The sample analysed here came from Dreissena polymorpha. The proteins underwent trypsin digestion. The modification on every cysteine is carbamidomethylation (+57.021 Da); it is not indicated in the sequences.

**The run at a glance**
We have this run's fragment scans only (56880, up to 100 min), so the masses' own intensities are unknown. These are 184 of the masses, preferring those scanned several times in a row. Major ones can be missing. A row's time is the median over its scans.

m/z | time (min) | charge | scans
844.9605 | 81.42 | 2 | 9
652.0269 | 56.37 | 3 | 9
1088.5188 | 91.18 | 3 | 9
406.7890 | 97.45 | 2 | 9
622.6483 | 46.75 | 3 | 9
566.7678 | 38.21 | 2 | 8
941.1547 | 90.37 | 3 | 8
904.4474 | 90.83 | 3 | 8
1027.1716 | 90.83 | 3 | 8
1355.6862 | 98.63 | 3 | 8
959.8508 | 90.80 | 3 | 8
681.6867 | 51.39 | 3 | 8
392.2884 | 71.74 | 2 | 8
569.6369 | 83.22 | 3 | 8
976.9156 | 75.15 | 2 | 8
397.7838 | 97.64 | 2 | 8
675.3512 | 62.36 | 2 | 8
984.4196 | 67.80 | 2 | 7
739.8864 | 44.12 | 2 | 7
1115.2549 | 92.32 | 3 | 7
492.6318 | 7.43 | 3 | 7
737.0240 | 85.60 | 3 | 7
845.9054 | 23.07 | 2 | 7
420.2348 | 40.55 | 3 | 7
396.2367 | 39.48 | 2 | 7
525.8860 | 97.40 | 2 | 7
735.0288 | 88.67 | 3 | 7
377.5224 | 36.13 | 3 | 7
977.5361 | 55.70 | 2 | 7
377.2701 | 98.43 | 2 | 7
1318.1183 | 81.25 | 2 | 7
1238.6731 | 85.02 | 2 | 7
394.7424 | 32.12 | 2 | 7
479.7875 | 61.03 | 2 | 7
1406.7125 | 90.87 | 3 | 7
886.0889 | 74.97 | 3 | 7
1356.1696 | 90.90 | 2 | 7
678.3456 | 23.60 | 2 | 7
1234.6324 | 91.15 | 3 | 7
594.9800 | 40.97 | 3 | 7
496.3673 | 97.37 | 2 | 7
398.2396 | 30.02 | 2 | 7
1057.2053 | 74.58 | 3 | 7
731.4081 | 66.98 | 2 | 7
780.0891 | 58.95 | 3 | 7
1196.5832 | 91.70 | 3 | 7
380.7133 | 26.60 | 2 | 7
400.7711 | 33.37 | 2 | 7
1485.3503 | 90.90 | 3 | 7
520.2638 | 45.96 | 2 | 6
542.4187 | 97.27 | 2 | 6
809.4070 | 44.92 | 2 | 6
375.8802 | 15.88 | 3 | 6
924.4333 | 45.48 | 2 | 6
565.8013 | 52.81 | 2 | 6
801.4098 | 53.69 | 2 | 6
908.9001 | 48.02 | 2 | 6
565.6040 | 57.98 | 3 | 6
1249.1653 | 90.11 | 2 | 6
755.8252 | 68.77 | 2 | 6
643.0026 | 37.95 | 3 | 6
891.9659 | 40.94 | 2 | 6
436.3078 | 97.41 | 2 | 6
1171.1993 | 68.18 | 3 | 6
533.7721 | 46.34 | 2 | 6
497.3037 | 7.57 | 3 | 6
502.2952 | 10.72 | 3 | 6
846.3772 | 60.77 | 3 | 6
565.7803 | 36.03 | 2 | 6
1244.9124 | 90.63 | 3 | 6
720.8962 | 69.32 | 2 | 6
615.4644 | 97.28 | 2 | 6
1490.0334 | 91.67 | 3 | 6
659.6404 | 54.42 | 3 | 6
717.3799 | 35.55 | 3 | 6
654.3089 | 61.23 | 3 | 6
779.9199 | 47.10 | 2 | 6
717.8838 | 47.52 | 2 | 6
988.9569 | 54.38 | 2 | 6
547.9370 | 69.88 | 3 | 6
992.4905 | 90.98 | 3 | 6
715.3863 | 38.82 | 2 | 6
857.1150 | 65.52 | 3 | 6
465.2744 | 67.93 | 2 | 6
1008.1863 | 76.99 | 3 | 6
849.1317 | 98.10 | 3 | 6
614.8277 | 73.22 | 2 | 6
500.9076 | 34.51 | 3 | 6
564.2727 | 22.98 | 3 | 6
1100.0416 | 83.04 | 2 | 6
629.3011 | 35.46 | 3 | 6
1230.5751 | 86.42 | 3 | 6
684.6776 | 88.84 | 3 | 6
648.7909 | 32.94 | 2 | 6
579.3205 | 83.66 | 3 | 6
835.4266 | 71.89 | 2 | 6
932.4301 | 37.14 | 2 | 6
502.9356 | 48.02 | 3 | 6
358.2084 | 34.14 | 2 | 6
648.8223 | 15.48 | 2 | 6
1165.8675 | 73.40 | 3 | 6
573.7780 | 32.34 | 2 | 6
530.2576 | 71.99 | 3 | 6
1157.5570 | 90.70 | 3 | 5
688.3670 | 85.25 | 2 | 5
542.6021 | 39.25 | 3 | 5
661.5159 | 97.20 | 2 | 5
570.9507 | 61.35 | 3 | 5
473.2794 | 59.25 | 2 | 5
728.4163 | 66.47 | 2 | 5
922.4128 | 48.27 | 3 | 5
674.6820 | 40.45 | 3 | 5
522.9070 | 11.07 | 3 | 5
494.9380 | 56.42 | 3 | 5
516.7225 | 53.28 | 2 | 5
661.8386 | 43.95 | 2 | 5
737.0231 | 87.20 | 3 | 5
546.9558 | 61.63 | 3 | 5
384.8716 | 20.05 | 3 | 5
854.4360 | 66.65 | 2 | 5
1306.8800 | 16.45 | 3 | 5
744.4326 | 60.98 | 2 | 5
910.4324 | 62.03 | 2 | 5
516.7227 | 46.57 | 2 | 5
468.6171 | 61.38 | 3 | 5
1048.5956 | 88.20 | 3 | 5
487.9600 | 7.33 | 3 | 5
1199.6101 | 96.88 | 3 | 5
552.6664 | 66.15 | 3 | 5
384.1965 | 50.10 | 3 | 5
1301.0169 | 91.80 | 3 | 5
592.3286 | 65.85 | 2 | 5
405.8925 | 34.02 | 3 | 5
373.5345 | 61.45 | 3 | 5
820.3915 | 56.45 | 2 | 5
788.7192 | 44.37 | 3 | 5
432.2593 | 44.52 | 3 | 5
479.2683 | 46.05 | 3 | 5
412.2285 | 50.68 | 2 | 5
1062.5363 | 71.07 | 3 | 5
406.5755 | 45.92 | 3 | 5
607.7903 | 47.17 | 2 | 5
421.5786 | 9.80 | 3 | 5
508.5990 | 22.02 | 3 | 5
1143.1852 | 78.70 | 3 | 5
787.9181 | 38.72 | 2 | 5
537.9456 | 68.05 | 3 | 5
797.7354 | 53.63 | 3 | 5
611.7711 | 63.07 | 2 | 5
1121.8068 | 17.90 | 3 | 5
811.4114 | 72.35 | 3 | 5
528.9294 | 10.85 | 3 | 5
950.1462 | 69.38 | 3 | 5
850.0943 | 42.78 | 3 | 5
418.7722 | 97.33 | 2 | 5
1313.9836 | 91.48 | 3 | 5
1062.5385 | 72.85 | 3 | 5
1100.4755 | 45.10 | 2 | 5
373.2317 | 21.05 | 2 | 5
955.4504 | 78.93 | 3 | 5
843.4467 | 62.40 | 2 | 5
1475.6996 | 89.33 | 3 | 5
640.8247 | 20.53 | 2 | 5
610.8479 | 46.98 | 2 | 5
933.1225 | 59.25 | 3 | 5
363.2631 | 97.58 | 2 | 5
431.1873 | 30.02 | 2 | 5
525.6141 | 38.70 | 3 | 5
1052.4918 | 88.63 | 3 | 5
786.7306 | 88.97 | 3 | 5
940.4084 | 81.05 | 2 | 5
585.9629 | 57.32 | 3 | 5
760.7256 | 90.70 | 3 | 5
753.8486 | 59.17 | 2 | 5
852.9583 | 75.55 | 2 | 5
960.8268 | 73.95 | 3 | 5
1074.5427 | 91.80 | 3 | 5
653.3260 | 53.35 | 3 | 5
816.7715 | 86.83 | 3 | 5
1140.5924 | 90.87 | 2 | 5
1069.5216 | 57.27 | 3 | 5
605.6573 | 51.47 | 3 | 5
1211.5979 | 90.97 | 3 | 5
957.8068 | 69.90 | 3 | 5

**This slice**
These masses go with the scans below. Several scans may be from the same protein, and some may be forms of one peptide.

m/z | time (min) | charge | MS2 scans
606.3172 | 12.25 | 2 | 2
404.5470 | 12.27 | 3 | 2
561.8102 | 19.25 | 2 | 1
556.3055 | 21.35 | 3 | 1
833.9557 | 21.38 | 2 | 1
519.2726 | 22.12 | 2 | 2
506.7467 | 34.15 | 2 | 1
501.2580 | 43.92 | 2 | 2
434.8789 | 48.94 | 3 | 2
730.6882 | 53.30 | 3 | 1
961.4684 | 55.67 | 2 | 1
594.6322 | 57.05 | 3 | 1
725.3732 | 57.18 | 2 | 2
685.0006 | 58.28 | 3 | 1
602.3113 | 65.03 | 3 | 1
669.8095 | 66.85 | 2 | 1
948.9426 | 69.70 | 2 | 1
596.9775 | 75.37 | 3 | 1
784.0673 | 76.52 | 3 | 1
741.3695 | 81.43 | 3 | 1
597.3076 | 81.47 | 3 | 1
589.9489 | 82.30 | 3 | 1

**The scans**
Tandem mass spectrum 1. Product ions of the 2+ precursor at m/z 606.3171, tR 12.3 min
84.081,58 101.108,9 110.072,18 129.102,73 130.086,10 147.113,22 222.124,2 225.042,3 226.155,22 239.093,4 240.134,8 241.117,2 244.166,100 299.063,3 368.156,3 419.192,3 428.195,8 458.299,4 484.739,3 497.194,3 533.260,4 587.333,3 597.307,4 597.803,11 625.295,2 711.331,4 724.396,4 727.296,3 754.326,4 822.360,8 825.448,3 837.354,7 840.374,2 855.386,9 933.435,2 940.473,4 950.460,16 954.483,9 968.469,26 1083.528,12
Marked peaks: 147.113 y1 +K; 244.166 y2 +P; 458.299 y4 +TL; 587.333 y5 +E; 724.396 y6 +H; 825.448 y7 +T; 954.483 y8 +E; 1083.528 y9 +E; 625.295 b5; 754.326 b6 +E; 855.386 b7 +T; 428.195 b7(2+); 968.469 b8 +L; 484.739 b8(2+); 533.260 b9(2+) +P; 129.102 y1-H2O; 130.086 y1-NH3; 226.155 y2-H2O; 240.134 b2-H2O; 241.117 b2-NH3; 419.192 b7-H2O(2+); 950.460 b8-H2O; 101.108 a1; 940.473 a8; 597.307 parent-H2O(2+); 597.803 parent-NH3(2+); 368.156 internal ETH; 84.081 K-NH3 immonium; 110.072 H immonium
Sequence: KEETHETLPK
Match probability: 99%

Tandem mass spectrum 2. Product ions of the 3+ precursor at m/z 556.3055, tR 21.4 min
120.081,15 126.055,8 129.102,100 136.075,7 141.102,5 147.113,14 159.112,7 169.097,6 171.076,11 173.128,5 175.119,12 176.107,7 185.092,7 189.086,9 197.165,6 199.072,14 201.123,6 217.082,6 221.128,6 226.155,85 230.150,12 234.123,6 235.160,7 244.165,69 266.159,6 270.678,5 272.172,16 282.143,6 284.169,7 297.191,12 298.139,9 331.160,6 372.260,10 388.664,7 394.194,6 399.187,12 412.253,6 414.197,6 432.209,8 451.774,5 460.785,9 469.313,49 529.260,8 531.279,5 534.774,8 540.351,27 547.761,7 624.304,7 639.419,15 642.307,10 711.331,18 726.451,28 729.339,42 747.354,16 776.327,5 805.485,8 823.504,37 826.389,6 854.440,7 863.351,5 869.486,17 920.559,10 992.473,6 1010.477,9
Marked peaks: 147.113 y1 +K; 244.165 y2 +P; 372.260 y3 +K; 469.313 y4 +P; 235.160 y4(2+); 540.351 y5 +A; 270.678 y5(2+); 639.419 y6 +V; 726.451 y7 +S; 823.504 y8 +P; 412.253 y8(2+); 920.559 y9 +P; 460.785 y9(2+); 217.082 b2 +ES; 747.354 b7; 129.102 y1-H2O; 226.155 y2-H2O; 805.485 y8-H2O; 451.774 y9-H2O(2+); 199.072 b2-H2O; 298.139 b3-H2O; 399.187 b4-H2O; 642.307 b6-H2O; 729.339 b7-H2O; 826.389 b8-H2O; 414.197 b8-NH3(2+); 1010.477 b10-H2O; 189.086 a2; 141.102 internal AP-CO; 169.097 internal AP; 173.128 internal VT-CO; 185.092 internal SP; 201.123 internal VT; 230.150 internal TK; 282.143 internal SPP; 297.191 internal APK; 331.160 internal KDS; 432.209 internal TKDS
Sequence: ESVTKDSPPSVAPKPK
Match probability: 99%

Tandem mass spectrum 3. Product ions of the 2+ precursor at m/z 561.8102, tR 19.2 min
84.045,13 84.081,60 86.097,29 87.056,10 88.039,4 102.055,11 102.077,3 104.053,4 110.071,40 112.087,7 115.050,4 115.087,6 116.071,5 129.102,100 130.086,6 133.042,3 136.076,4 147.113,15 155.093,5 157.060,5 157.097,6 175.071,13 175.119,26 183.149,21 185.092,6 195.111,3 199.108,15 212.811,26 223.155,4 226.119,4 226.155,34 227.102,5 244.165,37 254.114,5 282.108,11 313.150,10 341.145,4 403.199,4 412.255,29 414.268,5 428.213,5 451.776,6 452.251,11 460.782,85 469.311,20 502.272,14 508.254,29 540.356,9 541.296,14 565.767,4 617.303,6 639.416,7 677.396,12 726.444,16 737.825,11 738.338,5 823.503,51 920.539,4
Against scan 2, this peptide measures about 544.29 Da lighter. Shared peaks include that scan's y1, y2, y4, y6, y7, y8, y8(2+) and y9(2+).
Marked peaks: 147.113 y1 +K; 244.165 y2 +P; 469.311 y4 +PK; 639.416 y6 +VA; 726.444 y7 +S; 823.503 y8 +P; 412.255 y8(2+); 460.782 y9(2+) +P; 129.102 y1-H2O; 130.086 y1-NH3; 226.155 y2-H2O; 451.776 y9-H2O(2+); 282.108 b3-H2O; 88.039 a1; 175.071 a2; 452.251 internal PPSVA; 84.081 K-NH3 immonium
Sequence: DSPPSVAPKPK
Match probability: 99%

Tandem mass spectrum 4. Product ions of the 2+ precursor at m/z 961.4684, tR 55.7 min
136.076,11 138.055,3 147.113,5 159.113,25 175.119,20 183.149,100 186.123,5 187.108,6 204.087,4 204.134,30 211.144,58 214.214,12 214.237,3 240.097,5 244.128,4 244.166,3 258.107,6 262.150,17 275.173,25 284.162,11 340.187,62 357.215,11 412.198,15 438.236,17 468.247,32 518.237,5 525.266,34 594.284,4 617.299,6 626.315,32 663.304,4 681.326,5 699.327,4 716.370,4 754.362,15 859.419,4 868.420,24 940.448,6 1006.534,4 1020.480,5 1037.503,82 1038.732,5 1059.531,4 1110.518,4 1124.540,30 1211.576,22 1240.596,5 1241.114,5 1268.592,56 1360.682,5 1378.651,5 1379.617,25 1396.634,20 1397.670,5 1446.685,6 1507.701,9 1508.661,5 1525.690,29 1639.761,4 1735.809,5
Marked peaks: 147.113 y1 +K; 204.134 y2 +G; 275.173 y3 +A; 438.236 y4 +Y; 525.266 y5 +S; 626.315 y6 +T; 754.362 y7 +Q; 940.448 y8 +W; 1037.503 y9 +P; 1124.540 y10 +S; 1211.576 y11 +S; 1268.592 y12 +G; 1396.634 y13 +Q; 1525.690 y14 +E; 1735.809 y16 +PI; 868.420 y16(2+); 187.108 b2 +SV; 284.162 b3 +P; 1397.670 b13; 186.123 y2-H2O; 1020.480 y9-NH3; 1378.651 y13-H2O; 1379.617 y13-NH3; 1507.701 y14-H2O; 1508.661 y14-NH3; 859.419 y16-H2O(2+); 159.113 a2; 183.149 internal PI-CO; 211.144 internal PI; 240.097 internal EQ-H2O; 258.107 internal EQ; 340.187 internal PIE; 412.198 internal PWQ; 468.247 internal PIEQ; 136.076 Y immonium
Sequence: SVPIEQGSSPWQTSYAGK
Match probability: 99%

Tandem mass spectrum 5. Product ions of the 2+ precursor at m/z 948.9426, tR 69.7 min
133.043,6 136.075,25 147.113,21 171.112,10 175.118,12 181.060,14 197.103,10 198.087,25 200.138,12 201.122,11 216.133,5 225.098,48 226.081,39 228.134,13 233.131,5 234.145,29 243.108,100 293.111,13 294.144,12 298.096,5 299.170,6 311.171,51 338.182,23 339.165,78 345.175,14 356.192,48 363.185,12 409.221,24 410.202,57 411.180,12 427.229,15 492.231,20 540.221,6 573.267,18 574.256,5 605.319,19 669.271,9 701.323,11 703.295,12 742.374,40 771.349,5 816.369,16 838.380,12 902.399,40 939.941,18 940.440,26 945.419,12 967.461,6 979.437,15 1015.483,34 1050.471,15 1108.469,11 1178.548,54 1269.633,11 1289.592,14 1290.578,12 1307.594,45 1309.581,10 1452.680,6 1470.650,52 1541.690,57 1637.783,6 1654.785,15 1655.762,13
Marked peaks: 147.113 y1 +K; 234.145 y2 +S; 363.185 y3 +E; 492.231 y4 +E; 605.319 y5 +L; 742.374 y6 +H; 902.399 y7 +C; 1015.483 y8 +L; 1178.548 y9 +Y; 1307.594 y10 +E; 1470.650 y11 +Y; 1541.690 y12 +A; 771.349 y12(2+); 1654.785 y13 +I; 243.108 b2 +QN; 356.192 b3 +I; 427.229 b4 +A; 216.133 y2-H2O; 345.175 y3-H2O; 1289.592 y10-H2O; 1290.578 y10-NH3; 225.098 b2-H2O; 226.081 b2-NH3; 338.182 b3-H2O; 339.165 b3-NH3; 409.221 b4-H2O; 410.202 b4-NH3; 573.267 b5-NH3; 701.323 b6-H2O; 939.941 parent-H2O(2+); 940.440 parent-NH3(2+); 200.138 internal NI-CO; 228.134 internal NI; 293.111 internal YE; 298.096 internal CH; 299.170 internal NIA; 411.180 internal LCH; 540.221 internal CHLE; 133.043 C(cam) immonium; 136.075 Y immonium
Sequence: QNIAYEYLCHLEESK
Match probability: 99%

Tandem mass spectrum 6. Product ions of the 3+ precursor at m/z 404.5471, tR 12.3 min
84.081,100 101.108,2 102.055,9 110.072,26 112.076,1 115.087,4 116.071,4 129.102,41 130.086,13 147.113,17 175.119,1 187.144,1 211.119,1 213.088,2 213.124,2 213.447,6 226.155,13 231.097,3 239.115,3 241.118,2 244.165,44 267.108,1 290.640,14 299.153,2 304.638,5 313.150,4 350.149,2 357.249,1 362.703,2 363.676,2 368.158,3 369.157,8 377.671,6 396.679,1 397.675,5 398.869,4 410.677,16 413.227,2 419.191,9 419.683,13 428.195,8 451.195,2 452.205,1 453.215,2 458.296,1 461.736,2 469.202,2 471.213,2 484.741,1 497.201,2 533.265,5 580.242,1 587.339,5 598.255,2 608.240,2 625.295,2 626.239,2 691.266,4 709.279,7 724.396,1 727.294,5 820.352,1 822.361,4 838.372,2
The same neutral mass as scan 1, in a different charge state and at about the same time. The peaks in common include scan 1's b7(2+), b8(2+), b9(2+), y1, y2, y4, y5 and y6.
Marked peaks: 147.113 y1 +K; 244.165 y2 +P; 357.249 y3 +L; 458.296 y4 +T; 587.339 y5 +E; 724.396 y6 +H; 362.703 y6(2+); 413.227 y7(2+) +T; 625.295 b5; 313.150 b5(2+); 377.671 b6(2+) +E; 428.195 b7(2+) +T; 484.741 b8(2+) +L; 533.265 b9(2+) +P; 129.102 y1-H2O; 130.086 y1-NH3; 226.155 y2-H2O; 241.118 b2-NH3; 304.638 b5-NH3(2+); 369.157 b6-NH3(2+); 419.191 b7-H2O(2+); 419.683 b7-NH3(2+); 101.108 a1; 398.869 parent-NH3(3+); 211.119 internal TH-CO; 213.088 internal ET-H2O; 231.097 internal ET; 239.115 internal TH; 267.108 internal HE; 368.158 internal ETH; 469.202 internal THET; 497.201 internal EETH; 84.081 K-NH3 immonium; 102.055 E immonium; 110.072 H immonium
Sequence: KEETHETLPK
Match probability: 99%

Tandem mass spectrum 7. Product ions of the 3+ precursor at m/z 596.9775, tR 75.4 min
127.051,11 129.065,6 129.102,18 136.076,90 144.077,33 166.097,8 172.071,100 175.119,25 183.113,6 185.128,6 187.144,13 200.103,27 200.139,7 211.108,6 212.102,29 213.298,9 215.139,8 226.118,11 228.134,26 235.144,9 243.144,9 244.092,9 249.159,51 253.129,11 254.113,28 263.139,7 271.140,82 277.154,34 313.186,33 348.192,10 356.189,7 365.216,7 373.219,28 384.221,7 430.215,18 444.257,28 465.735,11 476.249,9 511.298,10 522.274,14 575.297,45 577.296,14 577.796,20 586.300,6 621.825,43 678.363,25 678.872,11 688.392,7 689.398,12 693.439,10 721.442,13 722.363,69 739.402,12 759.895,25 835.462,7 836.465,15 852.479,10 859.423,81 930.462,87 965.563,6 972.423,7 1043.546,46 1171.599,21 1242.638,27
Marked peaks: 175.119 y1 +R; 373.219 y3 +PT; 444.257 y4 +A; 575.297 y5 +M; 722.363 y6 +F; 859.423 y7 +H; 430.215 y7(2+); 930.462 y8 +A; 465.735 y8(2+); 1043.546 y9 +L; 522.274 y9(2+); 1171.599 y10 +Q; 586.300 y10(2+); 1242.638 y11 +A; 621.825 y11(2+); 678.363 y12(2+) +L; 759.895 y13(2+) +Y; 172.071 b2 +NG; 271.140 b3 +V; 356.189 y3-NH3; 577.296 y10-H2O(2+); 577.796 y10-NH3(2+); 253.129 b3-H2O; 254.113 b3-NH3; 144.077 a2; 243.144 a3; 185.128 internal LA; 200.103 internal AQ; 235.144 internal VY-CO; 249.159 internal YL-CO; 263.139 internal VY; 277.154 internal YL; 313.186 internal LAQ; 348.192 internal YLA; 384.221 internal AQLA; 476.249 internal YLAQ; 136.076 Y immonium
Sequence: NGVYLAQLAHFMAPTR
Match probability: 99%

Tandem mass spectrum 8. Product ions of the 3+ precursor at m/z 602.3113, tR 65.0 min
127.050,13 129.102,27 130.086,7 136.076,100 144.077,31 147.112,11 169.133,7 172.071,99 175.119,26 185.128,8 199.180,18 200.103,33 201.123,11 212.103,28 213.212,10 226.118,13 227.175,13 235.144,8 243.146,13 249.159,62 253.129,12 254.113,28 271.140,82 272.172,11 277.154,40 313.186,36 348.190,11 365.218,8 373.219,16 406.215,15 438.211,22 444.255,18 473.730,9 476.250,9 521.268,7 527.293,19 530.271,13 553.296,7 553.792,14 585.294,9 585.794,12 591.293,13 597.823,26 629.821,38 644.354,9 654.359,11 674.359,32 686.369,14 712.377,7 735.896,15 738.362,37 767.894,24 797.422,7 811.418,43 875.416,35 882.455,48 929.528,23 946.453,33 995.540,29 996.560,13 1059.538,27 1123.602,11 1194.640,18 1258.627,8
Relative to scan 7, this peptide measures about 16.00 Da heavier. The peaks in common include that scan's b2, b3, y1, y3 and y4. Moved by the same mass, divided by the ion's charge: scan 7's y5 to 591.293, y6 to 738.362, y7 to 875.416, y7(2+) to 438.211, y8 to 946.453.
Marked peaks: 175.119 y1 +R; 373.219 y3 +PT; 444.255 y4 +A; 591.293 y5 +M[+15.9949]; 738.362 y6 +F; 875.416 y7 +H; 438.211 y7(2+); 946.453 y8 +A; 473.730 y8(2+); 1059.538 y9 +L; 530.271 y9(2+); 1258.627 y11 +AQ; 629.821 y11(2+); 686.369 y12(2+) +L; 767.894 y13(2+) +Y; 172.071 b2 +NG; 271.140 b3 +V; 527.293 y5-CH4SO; 674.359 y6-CH4SO; 811.418 y7-CH4SO; 406.215 y7-CH4SO(2+); 882.455 y8-CH4SO; 995.540 y9-CH4SO; 521.268 y9-H2O(2+); 1123.602 y10-CH4SO; 585.294 y10-H2O(2+); 585.794 y10-NH3(2+); 1194.640 y11-CH4SO; 597.823 y11-CH4SO(2+); 654.359 y12-CH4SO(2+); 735.896 y13-CH4SO(2+); 253.129 b3-H2O; 254.113 b3-NH3; 144.077 a2; 243.146 a3; 185.128 internal LA; 200.103 internal AQ; 249.159 internal YL-CO; 277.154 internal YL; 313.186 internal LAQ; 348.190 internal YLA; 476.250 internal YLAQ; 136.076 Y immonium
Sequence: NGVYLAQLAHFM[+15.9949]APTR
Match probability: 99%

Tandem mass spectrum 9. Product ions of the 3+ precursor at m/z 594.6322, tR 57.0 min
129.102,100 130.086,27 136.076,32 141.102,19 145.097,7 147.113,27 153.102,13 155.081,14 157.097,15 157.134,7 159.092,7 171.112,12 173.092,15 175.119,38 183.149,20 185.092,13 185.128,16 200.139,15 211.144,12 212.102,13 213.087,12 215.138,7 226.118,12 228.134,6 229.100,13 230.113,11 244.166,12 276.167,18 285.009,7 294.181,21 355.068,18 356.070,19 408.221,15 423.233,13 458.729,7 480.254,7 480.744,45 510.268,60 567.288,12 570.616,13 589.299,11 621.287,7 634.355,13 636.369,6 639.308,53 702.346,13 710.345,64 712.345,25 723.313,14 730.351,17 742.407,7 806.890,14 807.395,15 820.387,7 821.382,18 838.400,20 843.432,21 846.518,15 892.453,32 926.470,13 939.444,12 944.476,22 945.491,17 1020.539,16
Marked peaks: 175.119 y1 +R; 276.167 y2 +T; 423.233 y3 +F; 510.268 y4 +S; 639.308 y5 +E; 710.345 y6 +A; 838.400 y7 +Q; 939.444 y8 +T; 173.092 b2 +AT; 230.113 b3 +G; 480.254 b5 +IH; 567.288 b6 +S; 730.351 b7 +Y; 843.432 b8 +L; 944.476 b9 +T; 820.387 y7-H2O; 821.382 y7-NH3; 155.081 b2-H2O; 212.102 b3-H2O; 712.345 b7-H2O; 926.470 b9-H2O; 145.097 a2; 171.112 internal GI; 215.138 internal LT; 136.076 Y immonium
Sequence: ATGIHSYLTQAESFTR
Match probability: 99%

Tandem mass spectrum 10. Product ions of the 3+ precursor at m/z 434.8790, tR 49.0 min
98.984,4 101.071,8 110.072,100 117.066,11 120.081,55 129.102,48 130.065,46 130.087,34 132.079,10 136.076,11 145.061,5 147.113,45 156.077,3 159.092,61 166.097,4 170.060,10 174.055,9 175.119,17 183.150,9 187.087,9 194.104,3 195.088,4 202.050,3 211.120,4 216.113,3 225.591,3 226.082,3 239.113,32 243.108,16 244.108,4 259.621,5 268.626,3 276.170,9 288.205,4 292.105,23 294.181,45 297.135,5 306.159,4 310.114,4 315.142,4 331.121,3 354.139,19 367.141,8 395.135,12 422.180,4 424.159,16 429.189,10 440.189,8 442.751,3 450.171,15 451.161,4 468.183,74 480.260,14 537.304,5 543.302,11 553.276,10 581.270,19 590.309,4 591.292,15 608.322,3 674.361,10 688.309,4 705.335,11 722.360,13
Marked peaks: 147.113 y1 +K; 294.181 y2 +F; 480.260 y3 +W; 608.322 y4 +Q; 722.360 y5 +N; 239.113 b2 +HT; 354.139 b3 +D; 468.183 b4 +N; 581.270 b5 +L; 129.102 y1-H2O; 130.087 y1-NH3; 276.170 y2-H2O; 590.309 y4-H2O; 591.292 y4-NH3; 705.335 y5-NH3; 450.171 b4-H2O; 451.161 b4-NH3; 225.591 b4-H2O(2+); 226.082 b4-NH3(2+); 211.120 a2; 440.189 a4; 553.276 a5; 243.108 internal NQ; 315.142 internal QW; 331.121 internal TDN; 429.189 internal NQW; 101.071 Q immonium; 110.072 H immonium; 120.081 F immonium; 159.092 W immonium
Sequence: HTDNLNQWFK
Match probability: 99%

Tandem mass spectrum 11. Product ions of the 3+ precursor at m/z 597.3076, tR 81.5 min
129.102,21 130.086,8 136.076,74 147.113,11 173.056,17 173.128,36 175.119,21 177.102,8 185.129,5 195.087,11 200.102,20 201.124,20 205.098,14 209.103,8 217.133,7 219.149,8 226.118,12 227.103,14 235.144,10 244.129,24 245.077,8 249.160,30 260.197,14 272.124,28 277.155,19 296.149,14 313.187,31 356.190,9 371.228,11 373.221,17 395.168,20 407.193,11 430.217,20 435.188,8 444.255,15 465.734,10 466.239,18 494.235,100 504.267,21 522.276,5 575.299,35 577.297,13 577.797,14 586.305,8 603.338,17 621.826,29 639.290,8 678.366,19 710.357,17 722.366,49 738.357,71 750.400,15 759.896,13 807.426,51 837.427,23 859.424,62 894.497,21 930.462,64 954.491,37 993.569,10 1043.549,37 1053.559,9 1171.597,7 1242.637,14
Relative to scan 7, this peptide measures about 0.99 Da heavier. Shared peaks include that scan's y9, y9(2+), y10, y10(2+), y11, y11(2+), y12(2+) and y13(2+). Shifted by that mass: scan 7's b2 to 173.056, b3 to 272.124.
Marked peaks: 175.119 y1 +R; 373.221 y3 +PT; 444.255 y4 +A; 575.299 y5 +M; 722.366 y6 +F; 859.424 y7 +H; 430.217 y7(2+); 930.462 y8 +A; 465.734 y8(2+); 1043.549 y9 +L; 522.276 y9(2+); 1171.597 y10 +Q; 586.305 y10(2+); 1242.637 y11 +A; 621.826 y11(2+); 678.366 y12(2+) +L; 759.896 y13(2+) +Y; 173.056 b2 +N[+0.9840]G; 272.124 b3 +V; 435.188 b4 +Y; 356.190 y3-NH3; 577.297 y10-H2O(2+); 577.797 y10-NH3(2+); 244.129 a3; 407.193 a4; 185.129 internal LA; 200.102 internal AQ; 209.103 internal AH; 249.160 internal YL-CO; 277.155 internal YL; 313.187 internal LAQ; 136.076 Y immonium
Sequence: N[+0.9840]GVYLAQLAHFMAPTR
Match probability: 95%

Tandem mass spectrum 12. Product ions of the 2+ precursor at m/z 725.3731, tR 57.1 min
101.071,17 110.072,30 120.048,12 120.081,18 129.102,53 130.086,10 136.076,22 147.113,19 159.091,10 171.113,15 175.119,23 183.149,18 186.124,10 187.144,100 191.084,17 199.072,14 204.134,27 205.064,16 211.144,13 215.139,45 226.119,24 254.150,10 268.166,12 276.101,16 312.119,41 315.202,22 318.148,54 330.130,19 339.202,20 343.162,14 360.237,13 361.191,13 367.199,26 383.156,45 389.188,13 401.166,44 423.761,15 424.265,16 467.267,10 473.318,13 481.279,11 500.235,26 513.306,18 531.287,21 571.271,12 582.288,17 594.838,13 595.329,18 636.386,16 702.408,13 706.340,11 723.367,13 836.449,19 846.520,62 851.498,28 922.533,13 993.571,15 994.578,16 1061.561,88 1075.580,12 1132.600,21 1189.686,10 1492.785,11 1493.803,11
Marked peaks: 147.113 y1 +K; 204.134 y2 +G; 367.199 y3 +Y; 723.367 y6 +QDL; 836.449 y7 +I; 1061.561 y9 +PQ; 531.287 y9(2+); 1132.600 y10 +A; 171.113 b2 +LG; 318.148 b3 +M[+15.9949]; 389.188 b4 +A; 129.102 y1-H2O; 130.086 y1-NH3; 186.124 y2-H2O; 706.340 y6-NH3; 254.150 b3-CH4SO; 361.191 a4; 276.101 internal GM[+15.9949]A; 339.202 internal PQI; 582.288 internal PQIQD; 101.071 Q immonium; 136.076 Y immonium
Sequence: LGM[+15.9949]APQIQDLYGK
Match probability: 99%

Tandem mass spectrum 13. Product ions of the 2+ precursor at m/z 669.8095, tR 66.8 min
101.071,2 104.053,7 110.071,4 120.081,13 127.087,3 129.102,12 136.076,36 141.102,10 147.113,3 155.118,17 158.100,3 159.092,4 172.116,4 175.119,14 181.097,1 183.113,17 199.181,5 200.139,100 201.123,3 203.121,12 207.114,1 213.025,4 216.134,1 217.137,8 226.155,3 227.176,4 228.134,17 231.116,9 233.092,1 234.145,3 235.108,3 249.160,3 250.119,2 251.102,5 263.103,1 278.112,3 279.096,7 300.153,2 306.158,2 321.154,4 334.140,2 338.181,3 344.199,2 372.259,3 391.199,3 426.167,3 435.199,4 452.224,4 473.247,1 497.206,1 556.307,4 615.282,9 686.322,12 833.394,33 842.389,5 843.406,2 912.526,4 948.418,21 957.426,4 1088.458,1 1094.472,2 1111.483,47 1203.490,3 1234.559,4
Marked peaks: 175.119 y1 +R; 338.181 y2 +Y; 452.224 y3 +N; 615.282 y4 +Y; 686.322 y5 +A; 833.394 y6 +F; 948.418 y7 +D; 1111.483 y8 +Y; 228.134 b2 +NI; 391.199 b3 +Y; 321.154 y2-NH3; 435.199 y3-NH3; 200.139 a2; 207.114 internal AY-CO; 235.108 internal AY; 250.119 internal YN-CO; 251.102 internal YD-CO; 263.103 internal DF; 278.112 internal YN; 279.096 internal YD; 334.140 internal DFA; 426.167 internal YDF; 497.206 internal YDFA; 120.081 F immonium; 136.076 Y immonium
Sequence: NIYDFAYNYR
Match probability: 99%

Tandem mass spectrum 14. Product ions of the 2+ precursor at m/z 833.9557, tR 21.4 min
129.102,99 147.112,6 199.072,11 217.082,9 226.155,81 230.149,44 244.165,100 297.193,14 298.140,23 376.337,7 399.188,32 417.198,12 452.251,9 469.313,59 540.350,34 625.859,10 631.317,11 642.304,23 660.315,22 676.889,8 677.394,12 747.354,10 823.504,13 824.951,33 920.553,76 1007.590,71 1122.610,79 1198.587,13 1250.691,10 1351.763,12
Same neutral mass as scan 2, at another charge and at about the same time. Recurring here: that scan's b2, b7, y1, y2, y4, y5, y8 and y9.
Marked peaks: 147.112 y1 +K; 244.165 y2 +P; 469.313 y4 +PK; 540.350 y5 +A; 823.504 y8 +PSV; 920.553 y9 +P; 1007.590 y10 +S; 1122.610 y11 +D; 1250.691 y12 +K; 625.859 y12(2+); 1351.763 y13 +T; 217.082 b2 +ES; 417.198 b4 +VT; 660.315 b6 +KD; 747.354 b7 +S; 1198.587 b12; 129.102 y1-H2O; 226.155 y2-H2O; 199.072 b2-H2O; 298.140 b3-H2O; 399.188 b4-H2O; 642.304 b6-H2O; 824.951 parent-H2O(2+); 230.149 internal TK; 297.193 internal APK; 452.251 internal PPSVA
Sequence: ESVTKDSPPSVAPKPK
Match probability: 99%

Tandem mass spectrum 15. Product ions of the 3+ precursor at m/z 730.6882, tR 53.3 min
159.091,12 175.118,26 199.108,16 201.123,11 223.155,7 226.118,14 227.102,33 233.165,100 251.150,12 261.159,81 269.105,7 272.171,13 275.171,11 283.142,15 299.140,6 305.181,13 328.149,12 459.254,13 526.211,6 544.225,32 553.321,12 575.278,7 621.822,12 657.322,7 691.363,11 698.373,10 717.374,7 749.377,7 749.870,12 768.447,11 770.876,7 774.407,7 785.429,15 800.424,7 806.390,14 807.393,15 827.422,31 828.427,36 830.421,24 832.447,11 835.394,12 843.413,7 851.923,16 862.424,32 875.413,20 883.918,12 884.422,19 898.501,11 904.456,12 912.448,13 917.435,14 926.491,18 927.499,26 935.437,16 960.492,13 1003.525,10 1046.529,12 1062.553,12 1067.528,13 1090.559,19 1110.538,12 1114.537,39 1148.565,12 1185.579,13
Marked peaks: 175.118 y1 +R; 272.171 y2 +P; 832.447 y6; 1110.538 y8 +YD; 770.876 y12(2+); 835.394 y13(2+) +E; 883.918 y14(2+) +P; 261.159 b2 +IF; 768.447 y6-CH4SO; 1046.529 y8-CH4SO; 851.923 y14-CH4SO(2+); 875.413 y14-NH3(2+); 233.165 a2; 328.149 internal PET; 544.225 internal PETTD; 884.422 y14(2+) iso1
Sequence: IFYPETTDIYDKK[+43.0058]NM[+15.9949]PR
Match probability: 45%
Also possible: IFYPETTDIYDK[+43.0058]KNM[+15.9949]PR (prob. 40%)
Same sequence; the site is what is uncertain.

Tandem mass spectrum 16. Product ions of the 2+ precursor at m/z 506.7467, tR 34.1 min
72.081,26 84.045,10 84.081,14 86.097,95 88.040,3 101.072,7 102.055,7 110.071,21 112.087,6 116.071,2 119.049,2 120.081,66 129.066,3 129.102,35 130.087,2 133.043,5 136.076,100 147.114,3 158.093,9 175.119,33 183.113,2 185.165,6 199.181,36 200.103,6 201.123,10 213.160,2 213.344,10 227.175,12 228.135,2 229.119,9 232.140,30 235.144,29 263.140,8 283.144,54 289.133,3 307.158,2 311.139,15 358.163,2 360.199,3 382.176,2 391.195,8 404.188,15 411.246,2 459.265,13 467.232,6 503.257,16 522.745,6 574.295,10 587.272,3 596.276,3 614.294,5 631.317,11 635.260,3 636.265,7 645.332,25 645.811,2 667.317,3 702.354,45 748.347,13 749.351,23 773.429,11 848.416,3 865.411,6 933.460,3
Marked peaks: 175.119 y1 +R; 232.140 y2 +G; 404.188 y4 +GD; 503.257 y5 +V; 631.317 y6 +Q; 702.354 y7 +A; 865.411 y8 +Y; 311.139 b2 +FY; 382.176 b3 +A; 158.093 y1-NH3; 614.294 y6-NH3; 307.158 y6-H2O(2+); 283.144 a2; 200.103 internal AQ; 228.135 internal QV; 72.081 V immonium; 84.045 Q-NH3 immonium; 88.040 D immonium; 101.072 Q immonium; 112.087 R-NH3 immonium; 120.081 F immonium; 136.076 Y immonium
Sequence: FYAQVGDGR
Match probability: 99%
Likely co-fragmented peptide: LLVEECKADVNAR [z=3] - 227.175 b2; 360.199 y3; 459.265 y4; 574.295 y5; 645.332 y6; 773.429 y7; 933.460 y8

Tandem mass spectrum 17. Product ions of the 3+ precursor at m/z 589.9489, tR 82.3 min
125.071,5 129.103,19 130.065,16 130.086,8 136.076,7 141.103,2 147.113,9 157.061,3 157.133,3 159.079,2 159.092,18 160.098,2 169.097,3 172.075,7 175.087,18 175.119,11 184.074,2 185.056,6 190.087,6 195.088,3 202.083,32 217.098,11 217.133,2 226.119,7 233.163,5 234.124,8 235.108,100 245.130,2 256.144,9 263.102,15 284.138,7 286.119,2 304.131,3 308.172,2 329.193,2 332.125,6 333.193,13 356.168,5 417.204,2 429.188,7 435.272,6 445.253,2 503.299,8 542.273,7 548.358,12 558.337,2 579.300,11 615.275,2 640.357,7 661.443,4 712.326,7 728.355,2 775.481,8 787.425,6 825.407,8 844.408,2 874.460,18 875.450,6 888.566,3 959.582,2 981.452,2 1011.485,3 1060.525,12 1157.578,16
Marked peaks: 147.113 y1 +K; 333.193 y2 +W; 503.299 y4 +GI; 640.357 y5 +H; 787.425 y6 +F; 874.460 y7 +S; 1060.525 y8 +W; 1157.578 y9 +P; 579.300 y9(2+); 263.102 b2 +DF; 129.103 y1-H2O; 130.086 y1-NH3; 332.125 b3-H2O; 235.108 a2; 184.074 internal SN-H2O; 195.088 internal HG; 202.083 internal SN; 217.133 internal FP-CO; 245.130 internal FP; 256.144 internal PW-CO; 284.138 internal PW; 308.172 internal HGI; 429.188 internal SFHG; 159.092 W immonium
Sequence: DFSNFPWSFHGIWK
Match probability: 99%

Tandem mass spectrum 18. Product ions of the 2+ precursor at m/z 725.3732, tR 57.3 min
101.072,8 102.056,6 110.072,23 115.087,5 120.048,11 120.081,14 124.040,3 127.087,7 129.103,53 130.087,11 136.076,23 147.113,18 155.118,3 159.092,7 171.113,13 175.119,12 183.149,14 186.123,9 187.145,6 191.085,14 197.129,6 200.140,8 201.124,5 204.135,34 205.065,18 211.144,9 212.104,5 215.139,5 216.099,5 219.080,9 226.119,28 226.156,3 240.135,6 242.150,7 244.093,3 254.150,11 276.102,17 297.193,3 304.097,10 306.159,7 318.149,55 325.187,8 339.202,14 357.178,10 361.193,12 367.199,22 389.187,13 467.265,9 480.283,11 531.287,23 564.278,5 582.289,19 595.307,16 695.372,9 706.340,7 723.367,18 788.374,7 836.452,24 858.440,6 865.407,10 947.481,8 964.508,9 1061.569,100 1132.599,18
Same precursor as scan 12 and at about the same time. Recurring here: that scan's y1, y2, y3, y6, y7, y9, y9(2+) and y10.
Marked peaks: 147.113 y1 +K; 204.135 y2 +G; 367.199 y3 +Y; 480.283 y4 +L; 595.307 y5 +D; 723.367 y6 +Q; 836.452 y7 +I; 964.508 y8 +Q; 1061.569 y9 +P; 531.287 y9(2+); 1132.599 y10 +A; 171.113 b2 +LG; 318.149 b3 +M[+15.9949]; 389.187 b4 +A; 129.103 y1-H2O; 130.087 y1-NH3; 186.123 y2-H2O; 706.340 y6-NH3; 947.481 y8-NH3; 254.150 b3-CH4SO; 325.187 b4-CH4SO; 361.193 a4; 191.085 internal M[+15.9949]A-CO; 205.065 internal GM[+15.9949]; 216.099 internal QD-CO; 219.080 internal M[+15.9949]A; 226.119 internal PQ; 242.150 internal QI; 244.093 internal QD; 276.102 internal GM[+15.9949]A; 339.202 internal PQI; 357.178 internal IQD; 467.265 internal PQIQ; 582.289 internal PQIQD; 695.372 internal PQIQDL; 101.072 Q immonium; 136.076 Y immonium
Sequence: LGM[+15.9949]APQIQDLYGK
Match probability: 99%

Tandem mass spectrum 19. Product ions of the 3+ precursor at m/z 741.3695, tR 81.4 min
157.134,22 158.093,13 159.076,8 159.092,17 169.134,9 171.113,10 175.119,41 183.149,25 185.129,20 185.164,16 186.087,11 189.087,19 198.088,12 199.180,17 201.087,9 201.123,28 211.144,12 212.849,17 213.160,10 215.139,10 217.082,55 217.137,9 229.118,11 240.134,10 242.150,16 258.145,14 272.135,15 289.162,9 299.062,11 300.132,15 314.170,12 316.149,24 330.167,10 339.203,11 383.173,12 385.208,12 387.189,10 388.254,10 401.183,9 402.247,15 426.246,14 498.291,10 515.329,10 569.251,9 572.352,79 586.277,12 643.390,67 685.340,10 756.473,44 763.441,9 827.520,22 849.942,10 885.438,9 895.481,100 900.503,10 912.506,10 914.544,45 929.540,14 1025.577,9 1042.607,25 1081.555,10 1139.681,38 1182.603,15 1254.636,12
Marked peaks: 175.119 y1 +R; 289.162 y2 +N; 402.247 y3 +I; 515.329 y4 +L; 572.352 y5 +G; 643.390 y6 +A; 756.473 y7 +L; 827.520 y8 +A; 914.544 y9 +S; 1042.607 y10 +Q; 217.082 b2 +SE; 316.149 b3 +V; 387.189 b4 +A; 158.093 y1-NH3; 272.135 y2-NH3; 1025.577 y10-NH3; 189.087 a2; 159.076 internal SA; 171.113 internal VA; 186.087 internal NA; 201.123 internal EV-CO; 229.118 internal EV; 242.150 internal LQ
Sequence: SEVACDYNAGLQSALAGLINR
Match probability: 99%
Likely co-fragmented peptide: ALAELVTSGIQPIQNLSVLQK [z=3] - 185.129 b2; 385.208 b4; 388.254 y3; 498.291 b5; 929.540 y8; 1139.681 y10

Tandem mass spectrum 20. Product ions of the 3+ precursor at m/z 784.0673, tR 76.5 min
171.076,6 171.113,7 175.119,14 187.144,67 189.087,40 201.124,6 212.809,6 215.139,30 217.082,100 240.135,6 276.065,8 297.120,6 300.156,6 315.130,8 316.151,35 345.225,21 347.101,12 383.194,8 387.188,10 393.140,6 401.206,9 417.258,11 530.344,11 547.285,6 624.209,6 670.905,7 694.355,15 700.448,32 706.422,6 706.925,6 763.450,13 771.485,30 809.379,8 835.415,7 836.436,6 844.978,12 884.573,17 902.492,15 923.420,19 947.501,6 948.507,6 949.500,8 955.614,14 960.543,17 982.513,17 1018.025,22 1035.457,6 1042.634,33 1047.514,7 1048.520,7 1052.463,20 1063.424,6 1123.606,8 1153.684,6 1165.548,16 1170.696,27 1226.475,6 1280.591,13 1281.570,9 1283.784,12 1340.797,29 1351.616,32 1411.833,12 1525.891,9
Against scan 19, this peptide measures about 128.09 Da heavier. Recurring here: scan 19's b2, b3 and b4. Shifted by that mass: that scan's y2 to 417.258 (y3 here), y3 to 530.344 (y4 here), y5 to 700.448 (y6 here), y6 to 771.485 (y7 here), y7 to 884.573 (y8 here).
Marked peaks: 417.258 y3 +NRK; 530.344 y4 +I; 700.448 y6 +GL; 771.485 y7 +A; 884.573 y8 +L; 955.614 y9 +A; 1042.634 y10 +S; 1170.696 y11 +Q; 1283.784 y12 +L; 1340.797 y13 +G; 670.905 y13(2+); 1411.833 y14 +A; 706.422 y14(2+); 1525.891 y15 +N; 763.450 y15(2+); 844.978 y16(2+) +Y; 902.492 y17(2+) +D; 982.513 y18(2+) +C; 1018.025 y19(2+) +A; 217.082 b2 +SE; 316.151 b3 +V; 387.188 b4 +A; 1153.684 y11-NH3; 189.087 a2; 171.113 internal VA; 276.065 internal CD; 300.156 internal EVA; 347.101 internal ACD; 393.140 internal DYN; 706.925 y14(2+) iso1
Sequence: SEVACDYNAGLQSALAGLINRK
Match probability: 99%

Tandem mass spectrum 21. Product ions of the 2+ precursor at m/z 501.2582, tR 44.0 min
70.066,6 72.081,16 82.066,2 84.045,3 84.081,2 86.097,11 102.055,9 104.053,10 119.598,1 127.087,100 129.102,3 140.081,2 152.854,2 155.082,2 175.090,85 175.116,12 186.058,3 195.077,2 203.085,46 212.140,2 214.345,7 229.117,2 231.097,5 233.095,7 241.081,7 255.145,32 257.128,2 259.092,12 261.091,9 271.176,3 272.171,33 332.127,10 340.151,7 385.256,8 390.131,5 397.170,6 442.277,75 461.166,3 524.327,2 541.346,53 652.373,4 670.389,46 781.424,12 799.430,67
Marked peaks: 175.116 y1 +R; 272.171 y2 +P; 385.256 y3 +L; 442.277 y4 +G; 541.346 y5 +V; 271.176 y5(2+); 670.389 y6 +E; 799.430 y7 +E; 203.085 b2 +AM; 332.127 b3 +E; 461.166 b4 +E; 255.145 y2-NH3; 652.373 y6-H2O; 781.424 y7-H2O; 175.090 a2; 229.117 internal EV; 231.097 internal EE-CO; 233.095 internal ME-CO; 241.081 internal EE-H2O; 259.092 internal EE; 261.091 internal ME; 390.131 internal MEE; 70.066 P immonium; 72.081 V immonium; 84.045 E-H2O immonium; 86.097 L/I immonium; 102.055 E immonium; 104.053 M immonium
Sequence: AMEEVGLPR
Match probability: 99%

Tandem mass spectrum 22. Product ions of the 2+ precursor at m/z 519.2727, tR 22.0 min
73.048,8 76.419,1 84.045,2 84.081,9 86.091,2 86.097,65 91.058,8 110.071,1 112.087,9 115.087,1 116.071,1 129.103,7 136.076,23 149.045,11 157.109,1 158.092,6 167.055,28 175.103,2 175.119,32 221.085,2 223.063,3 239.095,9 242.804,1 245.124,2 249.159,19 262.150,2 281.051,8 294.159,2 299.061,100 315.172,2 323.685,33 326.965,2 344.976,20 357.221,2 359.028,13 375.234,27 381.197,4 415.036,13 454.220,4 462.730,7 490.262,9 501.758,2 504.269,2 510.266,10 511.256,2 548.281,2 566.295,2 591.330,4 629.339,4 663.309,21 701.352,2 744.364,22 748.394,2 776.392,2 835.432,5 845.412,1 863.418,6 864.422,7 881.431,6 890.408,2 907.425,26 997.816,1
Marked peaks: 175.119 y1 +R; 262.150 y2 +S; 375.234 y3 +L; 490.262 y4 +D; 323.685 y5(2+) +R; 381.197 y6(2+) +D; 462.730 y7(2+) +Y; 548.281 b4; 663.309 b5 +D; 776.392 b6 +L; 863.418 b7 +S; 157.109 y1-H2O; 158.092 y1-NH3; 245.124 y2-NH3; 357.221 y3-H2O; 629.339 y5-NH3; 315.172 y5-NH3(2+); 744.364 y6-NH3; 907.425 y7-NH3; 454.220 y7-NH3(2+); 845.412 b7-H2O; 249.159 a2; 748.394 a6; 835.432 a7; 510.266 parent-H2O(2+); 86.097 L/I immonium; 112.087 R-NH3 immonium; 136.076 Y immonium
Sequence: IYDRDLSR
Match probability: 99%

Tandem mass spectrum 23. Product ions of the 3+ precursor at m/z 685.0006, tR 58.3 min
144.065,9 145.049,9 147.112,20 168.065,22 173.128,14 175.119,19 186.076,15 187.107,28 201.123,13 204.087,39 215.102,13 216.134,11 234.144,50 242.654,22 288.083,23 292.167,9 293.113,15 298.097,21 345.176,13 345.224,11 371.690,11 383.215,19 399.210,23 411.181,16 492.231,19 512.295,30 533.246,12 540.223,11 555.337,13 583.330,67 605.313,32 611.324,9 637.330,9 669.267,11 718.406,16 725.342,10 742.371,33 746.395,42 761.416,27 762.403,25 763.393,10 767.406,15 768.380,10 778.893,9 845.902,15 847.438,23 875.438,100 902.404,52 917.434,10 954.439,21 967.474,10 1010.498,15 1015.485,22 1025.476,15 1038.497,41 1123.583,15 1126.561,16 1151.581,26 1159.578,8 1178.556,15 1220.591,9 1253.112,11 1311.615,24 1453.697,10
Relative to scan 5, the neutral mass is about 156.11 Da heavier. The peaks in common include that scan's y1, y2, y4, y5, y6, y7, y8 and y9. Shifted by that mass: scan 5's b2 to 399.210 (b3 here), b3 to 512.295 (b4 here), b4 to 583.330 (b5 here).
Marked peaks: 147.112 y1 +K; 234.144 y2 +S; 492.231 y4 +EE; 605.313 y5 +L; 742.371 y6 +H; 371.690 y6(2+); 902.404 y7 +C; 1015.485 y8 +L; 1178.556 y9 +Y; 399.210 b3 +RQN; 512.295 b4 +I; 583.330 b5 +A; 292.167 b5(2+); 746.395 b6 +Y; 875.438 b7 +E; 1038.497 b8 +Y; 1151.581 b9 +L; 1311.615 b10 +C; 845.902 b13(2+) +HLE; 216.134 y2-H2O; 345.176 y3-H2O; 725.342 y6-NH3; 555.337 a5; 847.438 a7; 1010.498 a8; 1123.583 a9; 293.113 internal YE; 298.097 internal CH; 411.181 internal LCH; 540.223 internal CHLE
Sequence: RQNIAYEYLCHLEESK
Match probability: 99%

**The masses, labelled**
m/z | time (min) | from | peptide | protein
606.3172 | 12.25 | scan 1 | KEETHETLPK | Ras GTPase-activating-like protein IQGAP1 (A0A9D4K591)
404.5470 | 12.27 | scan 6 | KEETHETLPK | Ras GTPase-activating-like protein IQGAP1 (A0A9D4K591)
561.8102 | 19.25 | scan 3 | DSPPSVAPKPK | Ras GTPase-activating-like protein IQGAP1 (A0A9D4K591)
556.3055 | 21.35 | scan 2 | ESVTKDSPPSVAPKPK | Ras GTPase-activating-like protein IQGAP1 (A0A9D4K591)
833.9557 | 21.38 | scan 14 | ESVTKDSPPSVAPKPK | Ras GTPase-activating-like protein IQGAP1 (A0A9D4K591)
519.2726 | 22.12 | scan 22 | IYDRDLSR | Ras GTPase-activating-like protein IQGAP1 (A0A9D4K591)
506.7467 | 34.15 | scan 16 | FYAQVGDGR | Endoglucanase (A0A9D3YWV0)
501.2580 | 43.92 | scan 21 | AMEEVGLPR | Ras GTPase-activating-like protein IQGAP1 (A0A9D4K591)
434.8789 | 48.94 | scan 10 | HTDNLNQWFK | Ras GTPase-activating-like protein IQGAP1 (A0A9D4K591)
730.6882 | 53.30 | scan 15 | IFYPETTDIYDKK[+43.0058]NM[+15.9949]PR (site uncertain) | Ras GTPase-activating-like protein IQGAP1 (A0A9D4K591)
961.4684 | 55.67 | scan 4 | SVPIEQGSSPWQTSYAGK | Endoglucanase (A0A9D3YWV0)
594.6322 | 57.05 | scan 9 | ATGIHSYLTQAESFTR | Endoglucanase (A0A9D3YWV0)
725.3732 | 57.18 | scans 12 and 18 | LGM[+15.9949]APQIQDLYGK | Ras GTPase-activating-like protein IQGAP1 (A0A9D4K591)
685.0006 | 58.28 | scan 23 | RQNIAYEYLCHLEESK | Ras GTPase-activating-like protein IQGAP1 (A0A9D4K591)
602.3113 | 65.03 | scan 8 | NGVYLAQLAHFM[+15.9949]APTR | Ras GTPase-activating-like protein IQGAP1 (A0A9D4K591)
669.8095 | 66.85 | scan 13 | NIYDFAYNYR | Endoglucanase (A0A9D3YWV0)
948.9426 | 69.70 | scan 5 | QNIAYEYLCHLEESK | Ras GTPase-activating-like protein IQGAP1 (A0A9D4K591)
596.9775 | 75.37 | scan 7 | NGVYLAQLAHFMAPTR | Ras GTPase-activating-like protein IQGAP1 (A0A9D4K591)
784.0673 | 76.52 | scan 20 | SEVACDYNAGLQSALAGLINRK | Endoglucanase (A0A9D3YWV0)
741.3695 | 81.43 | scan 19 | SEVACDYNAGLQSALAGLINR | Endoglucanase (A0A9D3YWV0)
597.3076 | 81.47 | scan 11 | N[+0.9840]GVYLAQLAHFMAPTR | Ras GTPase-activating-like protein IQGAP1 (A0A9D4K591)
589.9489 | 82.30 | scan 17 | DFSNFPWSFHGIWK | Endoglucanase (A0A9D3YWV0)

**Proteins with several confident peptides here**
- Scans 1, 2, 3, 5, 6, 7, 8, 10, 11, 12, 14, 15, 18, 21, 22 and 23: 11 peptides of Ras GTPase-activating-like protein IQGAP1 (DPMN_106592, A0A9D4K591). These scans cover residues 60-69, 105-120, 154-169, 192-207, 213-220, 230-265 and 280-292 of its 1609 residues.
- Scans 4, 9, 13, 16, 17, 19 and 20: 7 peptides of Endoglucanase (DPMN_065642, A0A9D3YWV0). These scans cover residues 22-39, 106-119, 335-343, 405-414, 447-462 and 643-664 of its 668 residues.